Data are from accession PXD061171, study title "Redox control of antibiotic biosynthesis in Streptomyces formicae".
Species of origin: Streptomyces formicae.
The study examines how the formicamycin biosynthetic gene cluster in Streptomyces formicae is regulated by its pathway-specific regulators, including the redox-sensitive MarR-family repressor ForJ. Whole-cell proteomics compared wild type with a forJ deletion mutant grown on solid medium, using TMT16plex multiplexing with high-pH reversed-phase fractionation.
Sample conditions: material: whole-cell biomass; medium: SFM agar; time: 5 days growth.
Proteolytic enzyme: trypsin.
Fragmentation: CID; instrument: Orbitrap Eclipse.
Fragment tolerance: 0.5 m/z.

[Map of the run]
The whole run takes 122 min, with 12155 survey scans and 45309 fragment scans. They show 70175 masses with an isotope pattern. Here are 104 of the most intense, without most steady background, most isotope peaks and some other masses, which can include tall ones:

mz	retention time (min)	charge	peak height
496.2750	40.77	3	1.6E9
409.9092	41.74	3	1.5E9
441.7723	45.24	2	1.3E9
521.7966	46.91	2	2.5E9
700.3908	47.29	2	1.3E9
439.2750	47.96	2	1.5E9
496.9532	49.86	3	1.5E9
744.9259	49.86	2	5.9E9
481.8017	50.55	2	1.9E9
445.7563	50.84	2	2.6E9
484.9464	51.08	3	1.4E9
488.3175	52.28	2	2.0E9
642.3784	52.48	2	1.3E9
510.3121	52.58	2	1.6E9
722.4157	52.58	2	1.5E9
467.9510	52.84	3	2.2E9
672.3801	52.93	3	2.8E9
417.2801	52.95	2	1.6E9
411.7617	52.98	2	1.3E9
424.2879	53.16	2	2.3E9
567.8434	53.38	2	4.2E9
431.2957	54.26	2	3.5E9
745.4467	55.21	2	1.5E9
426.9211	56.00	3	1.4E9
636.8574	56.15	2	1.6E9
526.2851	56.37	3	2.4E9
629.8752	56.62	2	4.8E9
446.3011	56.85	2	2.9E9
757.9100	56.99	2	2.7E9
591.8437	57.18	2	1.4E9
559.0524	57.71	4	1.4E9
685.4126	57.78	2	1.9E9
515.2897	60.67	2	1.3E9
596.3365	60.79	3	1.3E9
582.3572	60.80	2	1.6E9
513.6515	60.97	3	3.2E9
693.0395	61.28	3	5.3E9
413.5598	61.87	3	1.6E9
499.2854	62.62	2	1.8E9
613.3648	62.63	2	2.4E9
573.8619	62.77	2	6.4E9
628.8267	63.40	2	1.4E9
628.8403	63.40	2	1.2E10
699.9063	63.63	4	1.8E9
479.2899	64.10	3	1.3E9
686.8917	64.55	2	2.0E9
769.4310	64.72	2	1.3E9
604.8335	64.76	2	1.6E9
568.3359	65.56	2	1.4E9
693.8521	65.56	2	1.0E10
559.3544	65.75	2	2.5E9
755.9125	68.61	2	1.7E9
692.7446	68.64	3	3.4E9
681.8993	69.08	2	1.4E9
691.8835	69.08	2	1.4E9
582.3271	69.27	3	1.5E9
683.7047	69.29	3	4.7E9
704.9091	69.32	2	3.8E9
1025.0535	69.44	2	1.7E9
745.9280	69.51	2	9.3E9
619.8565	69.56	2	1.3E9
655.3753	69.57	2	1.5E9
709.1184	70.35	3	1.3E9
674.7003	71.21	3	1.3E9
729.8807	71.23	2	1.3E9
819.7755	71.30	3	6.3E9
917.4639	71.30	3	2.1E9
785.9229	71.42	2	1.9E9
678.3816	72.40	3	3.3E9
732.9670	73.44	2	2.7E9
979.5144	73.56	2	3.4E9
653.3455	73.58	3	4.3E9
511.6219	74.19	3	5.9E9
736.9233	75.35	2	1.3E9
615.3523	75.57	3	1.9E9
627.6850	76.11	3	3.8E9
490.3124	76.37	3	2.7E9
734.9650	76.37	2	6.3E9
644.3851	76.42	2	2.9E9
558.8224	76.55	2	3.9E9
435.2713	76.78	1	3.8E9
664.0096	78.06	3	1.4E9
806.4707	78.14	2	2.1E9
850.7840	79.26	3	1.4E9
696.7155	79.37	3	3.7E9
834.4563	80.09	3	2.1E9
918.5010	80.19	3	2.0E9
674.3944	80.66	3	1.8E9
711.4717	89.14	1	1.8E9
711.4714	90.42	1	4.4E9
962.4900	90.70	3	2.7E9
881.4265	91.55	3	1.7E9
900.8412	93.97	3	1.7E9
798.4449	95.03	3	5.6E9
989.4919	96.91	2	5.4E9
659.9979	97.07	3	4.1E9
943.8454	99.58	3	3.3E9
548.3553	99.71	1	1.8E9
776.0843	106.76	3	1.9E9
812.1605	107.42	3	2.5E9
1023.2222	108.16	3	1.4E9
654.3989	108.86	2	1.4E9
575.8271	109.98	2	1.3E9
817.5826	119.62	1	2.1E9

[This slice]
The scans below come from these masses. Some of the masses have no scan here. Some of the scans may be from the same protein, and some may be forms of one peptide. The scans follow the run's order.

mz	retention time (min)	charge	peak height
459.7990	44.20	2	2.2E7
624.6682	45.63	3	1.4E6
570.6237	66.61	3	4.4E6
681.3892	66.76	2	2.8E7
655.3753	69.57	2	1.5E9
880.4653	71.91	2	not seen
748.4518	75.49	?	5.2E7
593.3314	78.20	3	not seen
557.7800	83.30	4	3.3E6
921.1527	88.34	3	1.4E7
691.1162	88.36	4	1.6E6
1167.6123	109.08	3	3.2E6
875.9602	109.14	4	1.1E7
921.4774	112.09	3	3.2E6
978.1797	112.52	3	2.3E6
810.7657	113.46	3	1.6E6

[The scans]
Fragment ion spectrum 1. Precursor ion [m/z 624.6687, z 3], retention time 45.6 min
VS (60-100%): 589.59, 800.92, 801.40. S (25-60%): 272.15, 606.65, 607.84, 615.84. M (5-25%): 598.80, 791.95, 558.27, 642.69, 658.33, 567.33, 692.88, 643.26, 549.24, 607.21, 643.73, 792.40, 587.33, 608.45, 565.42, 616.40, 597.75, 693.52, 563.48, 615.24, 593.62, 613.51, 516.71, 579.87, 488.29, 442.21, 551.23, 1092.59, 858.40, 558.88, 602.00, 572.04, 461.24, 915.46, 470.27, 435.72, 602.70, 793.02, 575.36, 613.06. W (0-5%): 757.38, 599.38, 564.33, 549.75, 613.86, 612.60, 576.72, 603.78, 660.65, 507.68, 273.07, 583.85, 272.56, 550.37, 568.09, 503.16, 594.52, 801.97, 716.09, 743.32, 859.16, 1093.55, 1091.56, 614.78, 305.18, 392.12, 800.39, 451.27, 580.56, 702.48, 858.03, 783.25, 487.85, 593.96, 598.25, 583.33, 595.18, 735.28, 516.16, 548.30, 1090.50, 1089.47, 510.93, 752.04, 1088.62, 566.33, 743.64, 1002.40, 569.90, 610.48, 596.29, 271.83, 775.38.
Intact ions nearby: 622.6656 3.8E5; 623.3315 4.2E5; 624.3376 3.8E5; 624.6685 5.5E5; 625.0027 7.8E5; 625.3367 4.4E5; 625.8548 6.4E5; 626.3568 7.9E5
ID: [+304.2071]-HLGGNSSGTVAVTDPR (secure, 99%)
From: UDP-glucose 4-epimerase (KY5_0698, A0A291Q2K6)
Fragment annotation: 272.15: y2, 442.21: b1, 488.29: y4, 549.24: b9-H2O++, 558.27: b9++, 587.33: y5, 598.80: b10-H2O++, 643.26: b11++, 658.33: y6, 692.88: b12++, 757.38: y7, 791.95: b14-H2O++, 800.92: b14++, 858.40: y8, 915.46: y9, 1089.47: y11

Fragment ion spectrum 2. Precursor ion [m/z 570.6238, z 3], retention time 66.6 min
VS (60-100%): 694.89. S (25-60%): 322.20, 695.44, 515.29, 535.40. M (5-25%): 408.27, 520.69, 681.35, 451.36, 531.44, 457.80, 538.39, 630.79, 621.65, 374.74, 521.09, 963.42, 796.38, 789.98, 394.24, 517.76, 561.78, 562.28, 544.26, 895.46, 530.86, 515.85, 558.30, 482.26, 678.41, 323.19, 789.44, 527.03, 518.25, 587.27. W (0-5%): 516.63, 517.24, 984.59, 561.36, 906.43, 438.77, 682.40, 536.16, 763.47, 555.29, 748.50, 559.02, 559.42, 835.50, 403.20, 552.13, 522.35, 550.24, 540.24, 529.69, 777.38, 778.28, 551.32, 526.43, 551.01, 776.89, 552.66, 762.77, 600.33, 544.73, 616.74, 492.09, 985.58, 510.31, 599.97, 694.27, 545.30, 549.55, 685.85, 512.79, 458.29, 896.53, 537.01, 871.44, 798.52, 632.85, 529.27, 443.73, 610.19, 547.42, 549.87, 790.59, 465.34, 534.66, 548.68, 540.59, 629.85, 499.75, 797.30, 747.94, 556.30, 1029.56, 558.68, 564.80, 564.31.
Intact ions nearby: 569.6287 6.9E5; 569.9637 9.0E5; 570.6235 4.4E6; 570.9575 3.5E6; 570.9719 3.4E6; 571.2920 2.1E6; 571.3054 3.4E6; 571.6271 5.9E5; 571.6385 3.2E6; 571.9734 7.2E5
ID: [+304.2071]-SQTGHVDPFDFR (secure, 99%)
From: Xaa-Pro dipeptidyl-peptidase C-terminal domain-containing protein (KY5_7108, A0A291QKT7)
Fragment annotation: 322.20: y2, 408.27: b5++, 457.80: b6++, 515.29: b7++, 678.41: b4, 681.35: y5, 682.40: y5 iso1, 694.89: b10++, 796.38: y6, 797.30: y6 iso1, 895.46: y7, 1029.56: b7

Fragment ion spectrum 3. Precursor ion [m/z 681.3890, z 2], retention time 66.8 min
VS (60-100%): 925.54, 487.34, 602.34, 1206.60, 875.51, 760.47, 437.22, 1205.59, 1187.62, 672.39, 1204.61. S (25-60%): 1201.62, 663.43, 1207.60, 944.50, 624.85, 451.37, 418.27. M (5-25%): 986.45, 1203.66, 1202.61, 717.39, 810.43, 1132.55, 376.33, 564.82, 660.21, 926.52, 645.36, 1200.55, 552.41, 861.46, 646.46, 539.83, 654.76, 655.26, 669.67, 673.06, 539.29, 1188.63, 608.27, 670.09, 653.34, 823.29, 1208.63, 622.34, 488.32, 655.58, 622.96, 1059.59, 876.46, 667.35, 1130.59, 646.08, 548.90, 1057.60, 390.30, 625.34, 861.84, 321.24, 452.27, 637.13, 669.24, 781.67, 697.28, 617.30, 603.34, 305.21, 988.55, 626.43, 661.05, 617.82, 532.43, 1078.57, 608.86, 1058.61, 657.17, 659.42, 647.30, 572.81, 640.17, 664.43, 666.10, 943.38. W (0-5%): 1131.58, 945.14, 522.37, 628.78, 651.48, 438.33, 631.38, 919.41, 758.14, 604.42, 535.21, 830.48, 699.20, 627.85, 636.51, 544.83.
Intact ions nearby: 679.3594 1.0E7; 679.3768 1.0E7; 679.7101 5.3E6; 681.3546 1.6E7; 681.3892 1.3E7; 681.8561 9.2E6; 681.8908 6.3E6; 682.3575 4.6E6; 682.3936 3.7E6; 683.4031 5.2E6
ID: [+304.2071]-AVGLAEVGEGR (probable, 90%)
From: SCO1664 family protein (J4032_24100, A0ABY3WRF0)
Fragment annotation: 376.33: b1, 418.27: y4, 532.43: b3, 645.36: b4, 672.39: parent-H2O++, 717.39: y7, 830.48: y8, 944.50: b7, 986.45: y10, 1130.59: b9, 1131.58: b9 iso1, 1187.62: b10, 1188.63: b10 iso1

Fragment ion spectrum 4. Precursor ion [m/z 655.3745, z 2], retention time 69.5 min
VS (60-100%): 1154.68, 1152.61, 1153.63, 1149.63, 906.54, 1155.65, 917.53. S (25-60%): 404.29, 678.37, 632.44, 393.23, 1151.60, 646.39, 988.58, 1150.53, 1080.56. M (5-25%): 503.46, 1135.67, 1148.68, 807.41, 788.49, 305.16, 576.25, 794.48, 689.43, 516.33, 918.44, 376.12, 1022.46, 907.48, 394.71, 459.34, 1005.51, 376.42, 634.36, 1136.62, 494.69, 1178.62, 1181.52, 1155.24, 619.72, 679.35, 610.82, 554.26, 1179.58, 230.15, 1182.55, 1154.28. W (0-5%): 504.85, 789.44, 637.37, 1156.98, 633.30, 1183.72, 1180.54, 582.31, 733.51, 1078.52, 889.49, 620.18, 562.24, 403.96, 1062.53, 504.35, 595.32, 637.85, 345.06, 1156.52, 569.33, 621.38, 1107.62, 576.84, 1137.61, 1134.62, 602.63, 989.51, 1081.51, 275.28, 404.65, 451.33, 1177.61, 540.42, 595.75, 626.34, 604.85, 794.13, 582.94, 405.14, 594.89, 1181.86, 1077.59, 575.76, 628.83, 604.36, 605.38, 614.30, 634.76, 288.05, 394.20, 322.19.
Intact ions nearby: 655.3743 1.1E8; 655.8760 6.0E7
ID: [+304.2071]-VVEGVEAFR (secure, 99%)
From: Dabb (KY5_3928, A0A291QBR5)
Fragment annotation: 305.16: y2-NH3, 322.19: y2, 376.12: y3-NH3 or a1, 393.23: y3, 394.20: y3 iso1, 404.29: b1, 503.46: b2, 614.30: b3-H2O, 632.44: b3, 633.30: b3 iso1, 646.39: parent-H2O++, 678.37: y6, 679.35: y6 iso1, 689.43: b4, 788.49: b5, 807.41: y7, 906.54: y8, 907.48: y8 iso1, 917.53: b6, 918.44: b6 iso1, 988.58: b7, 989.51: b7 iso1, 1107.62: a8, 1135.67: b8, 1136.62: b8 iso1

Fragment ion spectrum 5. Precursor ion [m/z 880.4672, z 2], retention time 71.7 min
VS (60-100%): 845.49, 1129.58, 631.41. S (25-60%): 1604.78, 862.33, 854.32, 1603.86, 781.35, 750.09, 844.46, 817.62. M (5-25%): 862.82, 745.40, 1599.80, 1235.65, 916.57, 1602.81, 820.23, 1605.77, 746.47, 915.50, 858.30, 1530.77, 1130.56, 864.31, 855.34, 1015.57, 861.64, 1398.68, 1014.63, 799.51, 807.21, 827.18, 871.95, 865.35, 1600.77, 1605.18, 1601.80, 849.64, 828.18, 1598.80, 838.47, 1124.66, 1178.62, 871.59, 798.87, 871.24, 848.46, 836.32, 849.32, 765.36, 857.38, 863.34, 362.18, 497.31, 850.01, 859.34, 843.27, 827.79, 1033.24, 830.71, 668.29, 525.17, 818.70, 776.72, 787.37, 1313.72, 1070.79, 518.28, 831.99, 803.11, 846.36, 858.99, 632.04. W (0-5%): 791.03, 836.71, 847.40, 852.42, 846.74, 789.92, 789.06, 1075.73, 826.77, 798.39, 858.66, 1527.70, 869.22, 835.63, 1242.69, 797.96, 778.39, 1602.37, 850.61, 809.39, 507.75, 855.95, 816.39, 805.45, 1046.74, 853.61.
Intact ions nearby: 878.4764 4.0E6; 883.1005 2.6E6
ID: [+304.2071]-GYGYVAVDLAGTNR (secure, 99%)
From: Xaa-Pro dipeptidyl-peptidase C-terminal domain-containing protein (KY5_7108, A0A291QKT7)
Fragment annotation: 362.18: b1, 497.31: a2, 518.28: y5, 525.17: b2, 631.41: y6, 745.40: b4, 816.39: a5, 844.46: b5, 845.49: y8, 846.36: y8 iso1, 871.59: parent-H2O++, 915.50: b6, 916.57: y9, 1014.63: b7, 1015.57: y10, 1129.58: b8, 1130.56: b8 iso1, 1178.62: y11, 1235.65: y12, 1242.69: b9, 1313.72: b10, 1398.68: y13

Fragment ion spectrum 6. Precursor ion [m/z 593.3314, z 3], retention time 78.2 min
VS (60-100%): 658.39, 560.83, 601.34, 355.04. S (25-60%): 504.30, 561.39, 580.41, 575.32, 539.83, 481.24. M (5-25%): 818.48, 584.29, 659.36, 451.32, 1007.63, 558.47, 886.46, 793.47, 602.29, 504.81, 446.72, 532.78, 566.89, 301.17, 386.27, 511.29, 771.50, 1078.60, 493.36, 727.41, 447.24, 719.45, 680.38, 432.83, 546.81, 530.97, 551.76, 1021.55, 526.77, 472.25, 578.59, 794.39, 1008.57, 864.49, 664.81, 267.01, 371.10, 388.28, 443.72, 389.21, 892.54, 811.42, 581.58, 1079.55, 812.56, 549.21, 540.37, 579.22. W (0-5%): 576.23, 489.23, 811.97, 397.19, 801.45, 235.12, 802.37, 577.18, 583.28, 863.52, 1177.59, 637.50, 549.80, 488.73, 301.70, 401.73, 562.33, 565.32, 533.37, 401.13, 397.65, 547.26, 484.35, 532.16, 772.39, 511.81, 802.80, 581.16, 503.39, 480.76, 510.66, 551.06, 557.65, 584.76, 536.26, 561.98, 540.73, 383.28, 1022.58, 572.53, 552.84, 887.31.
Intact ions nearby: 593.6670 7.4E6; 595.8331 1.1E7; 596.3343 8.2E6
ID: TAHLSAVLVDLGPDTIR (secure, 99%)
From: Xaa-Pro dipeptidyl-peptidase C-terminal domain-containing protein (KY5_7108, A0A291QKT7)
Fragment annotation: 301.17: y5++, 386.27: y7++, 443.72: y8++, 446.72: b9++, 493.36: y9++, 504.30: y4, 549.80: y10++, 560.83: b11++, 580.41: b12-H2O++, 584.29: y5-NH3, 601.34: y5, 602.29: y5 iso1, 658.39: y6, 659.36: y6 iso1, 680.38: b7, 771.50: y7, 772.39: y7 iso1, 793.47: b8, 794.39: b8 iso1, 886.46: y8, 887.31: y8 iso1, 892.54: b9, 1007.63: b10, 1008.57: b10 iso1, 1177.59: b12

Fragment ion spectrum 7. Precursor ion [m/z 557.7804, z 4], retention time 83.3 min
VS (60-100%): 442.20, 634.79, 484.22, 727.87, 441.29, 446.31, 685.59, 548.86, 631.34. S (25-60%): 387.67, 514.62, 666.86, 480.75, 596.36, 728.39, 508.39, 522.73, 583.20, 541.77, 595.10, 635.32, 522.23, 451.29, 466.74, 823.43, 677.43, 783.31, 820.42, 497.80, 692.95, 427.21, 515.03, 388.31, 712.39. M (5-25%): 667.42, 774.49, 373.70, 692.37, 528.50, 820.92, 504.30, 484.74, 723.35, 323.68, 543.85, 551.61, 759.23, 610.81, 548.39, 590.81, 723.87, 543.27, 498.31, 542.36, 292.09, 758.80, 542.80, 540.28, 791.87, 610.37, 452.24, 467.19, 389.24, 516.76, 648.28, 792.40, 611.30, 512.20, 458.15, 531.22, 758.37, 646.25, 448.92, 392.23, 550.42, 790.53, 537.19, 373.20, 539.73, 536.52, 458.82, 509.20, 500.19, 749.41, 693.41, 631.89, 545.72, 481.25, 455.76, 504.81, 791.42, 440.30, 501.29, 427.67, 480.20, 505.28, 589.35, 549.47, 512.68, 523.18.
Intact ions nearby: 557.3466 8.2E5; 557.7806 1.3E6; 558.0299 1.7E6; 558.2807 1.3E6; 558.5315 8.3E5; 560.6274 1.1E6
ID: [+304.2071]-HFGQWWDALAEHGVDR (secure, 99%)
From: Xaa-Pro dipeptidyl-peptidase C-terminal domain-containing protein (KY5_7108, A0A291QKT7)
Fragment annotation: 387.67: b4++, 442.20: b1, 446.31: y4, 448.92: y8++, 480.75: b5++, 484.22: y9++, 541.77: y10++, 583.20: y5, 589.35: b2, 631.34: b7++, 634.79: y11++, 646.25: b3, 666.86: b8++, 712.39: y6, 723.35: b9++, 727.87: y12++, 758.80: b10++, 774.49: b4, 783.31: y7, 791.87: y13++, 820.42: y14++, 823.43: b11++

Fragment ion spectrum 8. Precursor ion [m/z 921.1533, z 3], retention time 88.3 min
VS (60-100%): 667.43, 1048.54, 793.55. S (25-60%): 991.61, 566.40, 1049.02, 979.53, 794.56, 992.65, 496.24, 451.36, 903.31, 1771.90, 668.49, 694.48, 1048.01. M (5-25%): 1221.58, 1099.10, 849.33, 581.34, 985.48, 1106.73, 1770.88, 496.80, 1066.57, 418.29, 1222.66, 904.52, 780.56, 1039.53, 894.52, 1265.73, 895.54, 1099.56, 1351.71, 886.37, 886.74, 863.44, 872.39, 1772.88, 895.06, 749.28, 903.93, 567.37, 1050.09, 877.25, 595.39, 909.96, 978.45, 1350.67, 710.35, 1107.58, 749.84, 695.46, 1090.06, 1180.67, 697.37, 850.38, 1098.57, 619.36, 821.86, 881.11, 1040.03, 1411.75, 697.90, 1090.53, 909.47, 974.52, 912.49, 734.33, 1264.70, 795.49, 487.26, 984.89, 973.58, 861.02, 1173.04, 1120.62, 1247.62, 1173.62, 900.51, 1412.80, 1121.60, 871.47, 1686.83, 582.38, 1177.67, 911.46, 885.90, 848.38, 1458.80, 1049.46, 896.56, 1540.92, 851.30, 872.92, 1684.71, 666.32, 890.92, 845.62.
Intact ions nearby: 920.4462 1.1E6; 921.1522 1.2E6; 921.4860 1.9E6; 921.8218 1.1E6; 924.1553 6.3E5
ID: [+304.2071]-IYLVEPTGSFEDDPNLTDK[+304.2071] (secure, 99%)
From: Rifampin ADP-ribosyl transferase (KY5_0105c, A0A291Q0S5)
Fragment annotation: 418.29: b1, 451.36: y1, 496.24: y6++, 566.40: y2, 567.37: y2 iso1, 581.34: b2, 582.38: b2 iso1, 667.43: y3, 668.49: y3 iso1, 694.48: b3, 695.46: b3 iso1, 749.28: y10++, 780.56: y4, 793.55: b4, 794.56: b4 iso1, 885.90: b13++, 894.52: y5, 911.46: y14-H2O++, 973.58: y6-H2O, 984.89: y15++, 991.61: y6, 992.65: y6 iso1, 1048.01: b16++, 1098.57: b17++, 1106.73: y7, 1107.58: y7 iso1, 1120.62: b7, 1177.67: b8, 1221.58: y8, 1222.66: y8 iso1, 1264.70: b9, 1350.67: y9, 1411.75: b10, 1412.80: b10 iso1, 1540.92: b11, 1770.88: b13

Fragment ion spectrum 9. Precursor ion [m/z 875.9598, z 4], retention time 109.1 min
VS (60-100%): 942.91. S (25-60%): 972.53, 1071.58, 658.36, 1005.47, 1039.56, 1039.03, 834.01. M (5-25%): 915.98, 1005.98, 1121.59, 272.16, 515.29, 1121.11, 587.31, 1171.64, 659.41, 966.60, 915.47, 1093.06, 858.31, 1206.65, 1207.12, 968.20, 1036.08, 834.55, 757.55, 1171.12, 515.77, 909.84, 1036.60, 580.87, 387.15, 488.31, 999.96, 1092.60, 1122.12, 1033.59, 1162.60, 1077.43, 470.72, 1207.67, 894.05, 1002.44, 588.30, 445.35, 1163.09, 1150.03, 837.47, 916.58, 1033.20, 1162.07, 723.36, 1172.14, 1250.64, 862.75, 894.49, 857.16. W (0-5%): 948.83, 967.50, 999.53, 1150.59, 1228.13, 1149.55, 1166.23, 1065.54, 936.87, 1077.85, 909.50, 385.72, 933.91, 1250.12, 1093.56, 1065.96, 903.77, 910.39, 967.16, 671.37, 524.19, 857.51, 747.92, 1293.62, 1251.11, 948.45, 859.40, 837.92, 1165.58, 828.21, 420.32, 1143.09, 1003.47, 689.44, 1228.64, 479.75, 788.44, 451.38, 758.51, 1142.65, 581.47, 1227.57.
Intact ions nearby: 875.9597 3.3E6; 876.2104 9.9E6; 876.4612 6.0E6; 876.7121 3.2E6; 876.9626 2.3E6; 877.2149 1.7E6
Against scan 1, this peptide measures about 1628.83 Da heavier. Shared peaks include scan 1's y2, y4, y5, y6, y7 and y9.
ID: [+304.2071]-DPATVTSALGDLDLLFHLGGNSSGTVAVTDPR (secure, 99%)
From: UDP-glucose 4-epimerase (KY5_0698, A0A291Q2K6)
Fragment annotation: 272.16: y2, 387.15: y3, 420.32: b1, 488.31: y4, 580.87: b9++, 587.31: y5, 658.36: y6, 659.41: y6 iso1, 671.37: b4-H2O, 689.44: b4, 757.55: y7, 758.51: y7 iso1, 788.44: b5, 858.31: y8 or y17++, 915.47: y9, 1002.44: y10, 1003.47: y10 iso1, 1036.08: b17++, 1071.58: y11-H2O, 1093.06: b18++, 1121.59: b19++, 1171.12: y23++, 1206.65: b21++, 1250.12: b22++, 1293.62: b23++

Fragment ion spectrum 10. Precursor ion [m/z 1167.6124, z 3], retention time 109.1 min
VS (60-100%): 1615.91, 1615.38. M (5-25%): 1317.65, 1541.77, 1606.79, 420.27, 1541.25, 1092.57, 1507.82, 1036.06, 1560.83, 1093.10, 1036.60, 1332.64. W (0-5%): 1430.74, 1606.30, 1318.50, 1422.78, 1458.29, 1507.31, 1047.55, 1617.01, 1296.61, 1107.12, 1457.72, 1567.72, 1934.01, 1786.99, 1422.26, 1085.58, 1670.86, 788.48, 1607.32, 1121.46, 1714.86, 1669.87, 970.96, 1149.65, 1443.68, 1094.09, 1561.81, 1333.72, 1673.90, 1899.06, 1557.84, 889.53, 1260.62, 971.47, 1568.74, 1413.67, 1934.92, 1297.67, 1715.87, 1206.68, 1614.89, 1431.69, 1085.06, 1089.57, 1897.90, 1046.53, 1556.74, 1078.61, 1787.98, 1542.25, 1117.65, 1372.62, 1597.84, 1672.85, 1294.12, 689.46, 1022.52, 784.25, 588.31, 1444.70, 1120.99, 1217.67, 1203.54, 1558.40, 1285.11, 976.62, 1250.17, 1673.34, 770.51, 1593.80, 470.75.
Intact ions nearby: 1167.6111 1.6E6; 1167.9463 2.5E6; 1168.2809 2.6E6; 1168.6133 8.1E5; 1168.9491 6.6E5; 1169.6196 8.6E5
Same neutral mass as scan 9, in a different charge state and at about the same time. Recurring here: that scan's b1, b5, b17++ and b18++.
ID: [+304.2071]-DPATVTSALGDLDLLFHLGGNSSGTVAVTDPR (secure, 99%)
From: UDP-glucose 4-epimerase (KY5_0698, A0A291Q2K6)
Fragment annotation: 420.27: b1, 788.48: b5, 970.96: y19++, 1036.06: b17++, 1047.55: b8, 1092.57: b18++, 1149.65: b20++, 1317.65: y14, 1318.50: y14 iso1, 1332.64: b11, 1333.72: b11 iso1, 1422.26: b26++, 1430.74: y15, 1431.69: y15 iso1, 1507.31: b28++, 1541.77: y31++, 1560.83: b13, 1561.81: b13 iso1, 1567.72: y16, 1568.74: y16 iso1, 1606.30: b30-H2O++, 1615.38: b30++, 1673.90: b14, 1714.86: y17, 1715.87: y17 iso1, 1786.99: b15, 1787.98: b15 iso1, 1934.01: b16, 1934.92: b16 iso1

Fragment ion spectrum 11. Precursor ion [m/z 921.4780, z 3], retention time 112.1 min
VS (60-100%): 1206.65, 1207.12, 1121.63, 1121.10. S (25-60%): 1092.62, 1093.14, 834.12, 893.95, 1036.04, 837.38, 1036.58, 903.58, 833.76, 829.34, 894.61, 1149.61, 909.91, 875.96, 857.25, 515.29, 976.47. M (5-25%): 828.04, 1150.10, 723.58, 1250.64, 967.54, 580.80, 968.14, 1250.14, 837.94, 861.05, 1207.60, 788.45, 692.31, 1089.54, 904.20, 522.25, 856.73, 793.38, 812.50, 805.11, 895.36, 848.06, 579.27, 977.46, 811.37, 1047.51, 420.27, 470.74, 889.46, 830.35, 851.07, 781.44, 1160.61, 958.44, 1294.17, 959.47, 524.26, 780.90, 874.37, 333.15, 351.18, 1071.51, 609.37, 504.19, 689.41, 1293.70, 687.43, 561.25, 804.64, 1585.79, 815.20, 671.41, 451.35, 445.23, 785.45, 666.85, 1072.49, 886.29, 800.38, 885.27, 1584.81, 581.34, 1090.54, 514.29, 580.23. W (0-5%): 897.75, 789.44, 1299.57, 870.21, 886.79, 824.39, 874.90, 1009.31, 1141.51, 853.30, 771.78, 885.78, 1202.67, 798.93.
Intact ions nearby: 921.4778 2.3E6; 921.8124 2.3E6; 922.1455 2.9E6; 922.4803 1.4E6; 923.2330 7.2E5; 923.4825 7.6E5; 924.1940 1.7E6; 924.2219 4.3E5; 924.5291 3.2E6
Against scan 9, this peptide measures about 738.40 Da lighter. Recurring here: that scan's b1, b4, b5, b17++, b18++, b19++ and b21++.
ID: [+304.2071]-DPATVTSALGDLDLLFHLGGNSSGT (secure, 99%)
From: UDP-glucose 4-epimerase (KY5_0698, A0A291Q2K6)
Fragment annotation: 333.15: y4-H2O, 351.18: y4, 420.27: b1, 504.19: y6-H2O, 522.25: y6, 561.25: y7-H2O, 579.27: y7, 580.23: y7 iso1, 671.41: b4-H2O, 689.41: b4, 692.31: y8, 723.58: b12++, 780.90: b13++, 788.45: b5, 789.44: b5 iso1, 811.37: y9-H2O, 829.34: y9, 830.35: y9 iso1, 837.38: b14++, 889.46: b6, 893.95: y18++ or b15++, 967.54: b16++, 976.47: y10 or b7, 1036.04: b17++, 1047.51: b8, 1071.51: y11-H2O, 1089.54: y11, 1090.54: y11 iso1, 1092.62: b18++, 1121.10: b19++, 1149.61: b20++, 1160.61: b9, 1202.67: y12, 1206.65: b21++, 1250.64: b22++, 1294.17: b23++, 1299.57: y13-H2O

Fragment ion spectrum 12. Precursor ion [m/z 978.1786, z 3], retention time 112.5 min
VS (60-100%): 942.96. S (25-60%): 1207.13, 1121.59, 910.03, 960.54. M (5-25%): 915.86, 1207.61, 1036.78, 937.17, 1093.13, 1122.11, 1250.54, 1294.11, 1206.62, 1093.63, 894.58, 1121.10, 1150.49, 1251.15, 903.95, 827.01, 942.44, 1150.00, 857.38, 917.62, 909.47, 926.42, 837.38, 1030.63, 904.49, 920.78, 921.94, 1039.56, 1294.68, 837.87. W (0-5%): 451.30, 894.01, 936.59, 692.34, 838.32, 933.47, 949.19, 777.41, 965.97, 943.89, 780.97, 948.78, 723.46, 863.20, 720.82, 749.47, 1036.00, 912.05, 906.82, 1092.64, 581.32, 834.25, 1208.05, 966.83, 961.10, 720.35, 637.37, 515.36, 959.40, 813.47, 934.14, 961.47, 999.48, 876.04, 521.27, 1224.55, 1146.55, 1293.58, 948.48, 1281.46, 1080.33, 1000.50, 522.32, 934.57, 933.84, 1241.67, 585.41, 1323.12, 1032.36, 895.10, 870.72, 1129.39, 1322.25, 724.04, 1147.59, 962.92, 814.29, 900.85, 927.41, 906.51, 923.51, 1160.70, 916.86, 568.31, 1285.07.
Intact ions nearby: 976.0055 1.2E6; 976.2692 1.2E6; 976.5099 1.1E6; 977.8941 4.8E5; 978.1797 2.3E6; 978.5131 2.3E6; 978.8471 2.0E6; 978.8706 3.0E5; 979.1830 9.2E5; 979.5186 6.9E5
Against scan 11, this peptide measures about 170.10 Da heavier. The peaks in common include scan 11's b9, b19++, b21++, b22++ and b23++. Moved by the same mass: that scan's y4 to 521.27 (y6 here), y6 to 692.34 (y8 here), y7 to 749.47 (y9 here), y9 to 999.48 (y11 here).
ID: [+304.2071]-DPATVTSALGDLDLLFHLGGNSSGTVA (probable, 90%)
From: UDP-glucose 4-epimerase (KY5_0698, A0A291Q2K6)
Fragment annotation: 521.27: y6, 692.34: y8, 749.47: y9, 999.48: y11, 1121.59: b19++, 1146.55: y12, 1147.59: y12 iso1, 1160.70: b9, 1207.13: b21++, 1250.54: b22++, 1294.11: b23++

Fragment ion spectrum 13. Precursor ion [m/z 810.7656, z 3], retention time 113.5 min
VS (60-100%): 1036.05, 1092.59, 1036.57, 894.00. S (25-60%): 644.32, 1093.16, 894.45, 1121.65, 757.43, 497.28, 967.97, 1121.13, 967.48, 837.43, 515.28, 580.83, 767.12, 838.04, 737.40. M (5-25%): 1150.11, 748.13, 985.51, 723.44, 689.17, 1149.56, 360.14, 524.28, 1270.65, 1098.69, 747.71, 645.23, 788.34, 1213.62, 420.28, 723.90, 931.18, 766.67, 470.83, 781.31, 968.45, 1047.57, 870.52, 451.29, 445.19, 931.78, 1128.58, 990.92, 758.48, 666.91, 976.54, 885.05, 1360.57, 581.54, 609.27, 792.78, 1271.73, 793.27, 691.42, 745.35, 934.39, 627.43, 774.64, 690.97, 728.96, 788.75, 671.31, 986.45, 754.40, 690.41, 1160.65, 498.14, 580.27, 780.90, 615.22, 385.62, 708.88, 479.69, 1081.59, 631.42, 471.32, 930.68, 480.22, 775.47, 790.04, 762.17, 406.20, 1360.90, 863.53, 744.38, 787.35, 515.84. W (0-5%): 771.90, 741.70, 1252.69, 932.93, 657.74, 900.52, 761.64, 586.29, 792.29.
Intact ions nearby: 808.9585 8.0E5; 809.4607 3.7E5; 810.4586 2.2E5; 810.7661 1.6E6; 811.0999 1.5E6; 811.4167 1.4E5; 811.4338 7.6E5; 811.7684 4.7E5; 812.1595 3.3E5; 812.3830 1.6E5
Relative to scan 11, this peptide measures about 332.14 Da lighter. The peaks in common include that scan's b12++, b13++, b14++, b16++, b17++, b18++, b19++ and b20++. Moved by the same mass: scan 11's y8 to 360.14 (y4 here), y9 to 497.28 (y5 here), y11 to 757.43 (y7 here), y12 to 870.52 (y8 here).
ID: [+304.2071]-DPATVTSALGDLDLLFHLGGN (secure, 99%)
From: UDP-glucose 4-epimerase (KY5_0698, A0A291Q2K6)
Fragment annotation: 360.14: y4, 420.28: b1, 480.22: y5-NH3, 497.28: y5, 498.14: y5 iso1, 609.27: b10++, 644.32: y6, 645.23: y6 iso1, 666.91: b11++, 723.44: b12++, 757.43: y7, 758.48: y7 iso1, 780.90: b13++, 788.34: b5, 837.43: b14++, 870.52: y8, 885.05: b15-H2O++, 894.00: b15++, 967.97: b16++, 976.54: b7, 985.51: y9, 986.45: y9 iso1, 1036.05: b17++, 1047.57: b8, 1081.59: y10-NH3, 1092.59: b18++, 1098.69: y10, 1121.13: b19++, 1150.11: b20++, 1160.65: b9, 1213.62: y11, 1270.65: y12, 1271.73: y12 iso1

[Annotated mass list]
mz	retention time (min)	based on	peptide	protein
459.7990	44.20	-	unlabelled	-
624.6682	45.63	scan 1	[+304.2071]-HLGGNSSGTVAVTDPR	UDP-glucose 4-epimerase (A0A291Q2K6)
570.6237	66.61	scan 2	[+304.2071]-SQTGHVDPFDFR	Xaa-Pro dipeptidyl-peptidase C-terminal domain-containing protein (A0A291QKT7)
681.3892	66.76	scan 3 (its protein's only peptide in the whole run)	[+304.2071]-AVGLAEVGEGR	SCO1664 family protein (A0ABY3WRF0) (rests on one peptide)
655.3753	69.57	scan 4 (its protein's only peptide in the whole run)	[+304.2071]-VVEGVEAFR	Dabb (A0A291QBR5) (rests on one peptide)
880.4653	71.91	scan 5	[+304.2071]-GYGYVAVDLAGTNR	Xaa-Pro dipeptidyl-peptidase C-terminal domain-containing protein (A0A291QKT7)
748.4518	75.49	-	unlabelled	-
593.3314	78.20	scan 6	TAHLSAVLVDLGPDTIR	Xaa-Pro dipeptidyl-peptidase C-terminal domain-containing protein (A0A291QKT7)
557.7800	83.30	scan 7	[+304.2071]-HFGQWWDALAEHGVDR	Xaa-Pro dipeptidyl-peptidase C-terminal domain-containing protein (A0A291QKT7)
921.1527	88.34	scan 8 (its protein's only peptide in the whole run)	[+304.2071]-IYLVEPTGSFEDDPNLTDK[+304.2071]	Rifampin ADP-ribosyl transferase (A0A291Q0S5) (rests on one peptide)
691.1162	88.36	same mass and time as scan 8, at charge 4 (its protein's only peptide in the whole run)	[+304.2071]-IYLVEPTGSFEDDPNLTDK[+304.2071]	Rifampin ADP-ribosyl transferase (A0A291Q0S5) (rests on one peptide)
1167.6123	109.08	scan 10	[+304.2071]-DPATVTSALGDLDLLFHLGGNSSGTVAVTDPR	UDP-glucose 4-epimerase (A0A291Q2K6)
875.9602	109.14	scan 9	[+304.2071]-DPATVTSALGDLDLLFHLGGNSSGTVAVTDPR	UDP-glucose 4-epimerase (A0A291Q2K6)
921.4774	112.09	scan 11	[+304.2071]-DPATVTSALGDLDLLFHLGGNSSGT	UDP-glucose 4-epimerase (A0A291Q2K6)
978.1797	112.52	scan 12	[+304.2071]-DPATVTSALGDLDLLFHLGGNSSGTVA	UDP-glucose 4-epimerase (A0A291Q2K6)
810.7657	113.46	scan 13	[+304.2071]-DPATVTSALGDLDLLFHLGGN	UDP-glucose 4-epimerase (A0A291Q2K6)

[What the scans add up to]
- Scans 1, 9, 10, 11, 12 and 13: 5 peptides of UDP-glucose 4-epimerase (KY5_0698, A0A291Q2K6). These scans cover residues 72-103 of its 340 residues.
- Scans 2, 5, 6 and 7: 4 peptides of Xaa-Pro dipeptidyl-peptidase C-terminal domain-containing protein (KY5_7108, A0A291QKT7). These scans cover residues 146-159, 326-341, 346-357 and 487-503 of its 667 residues.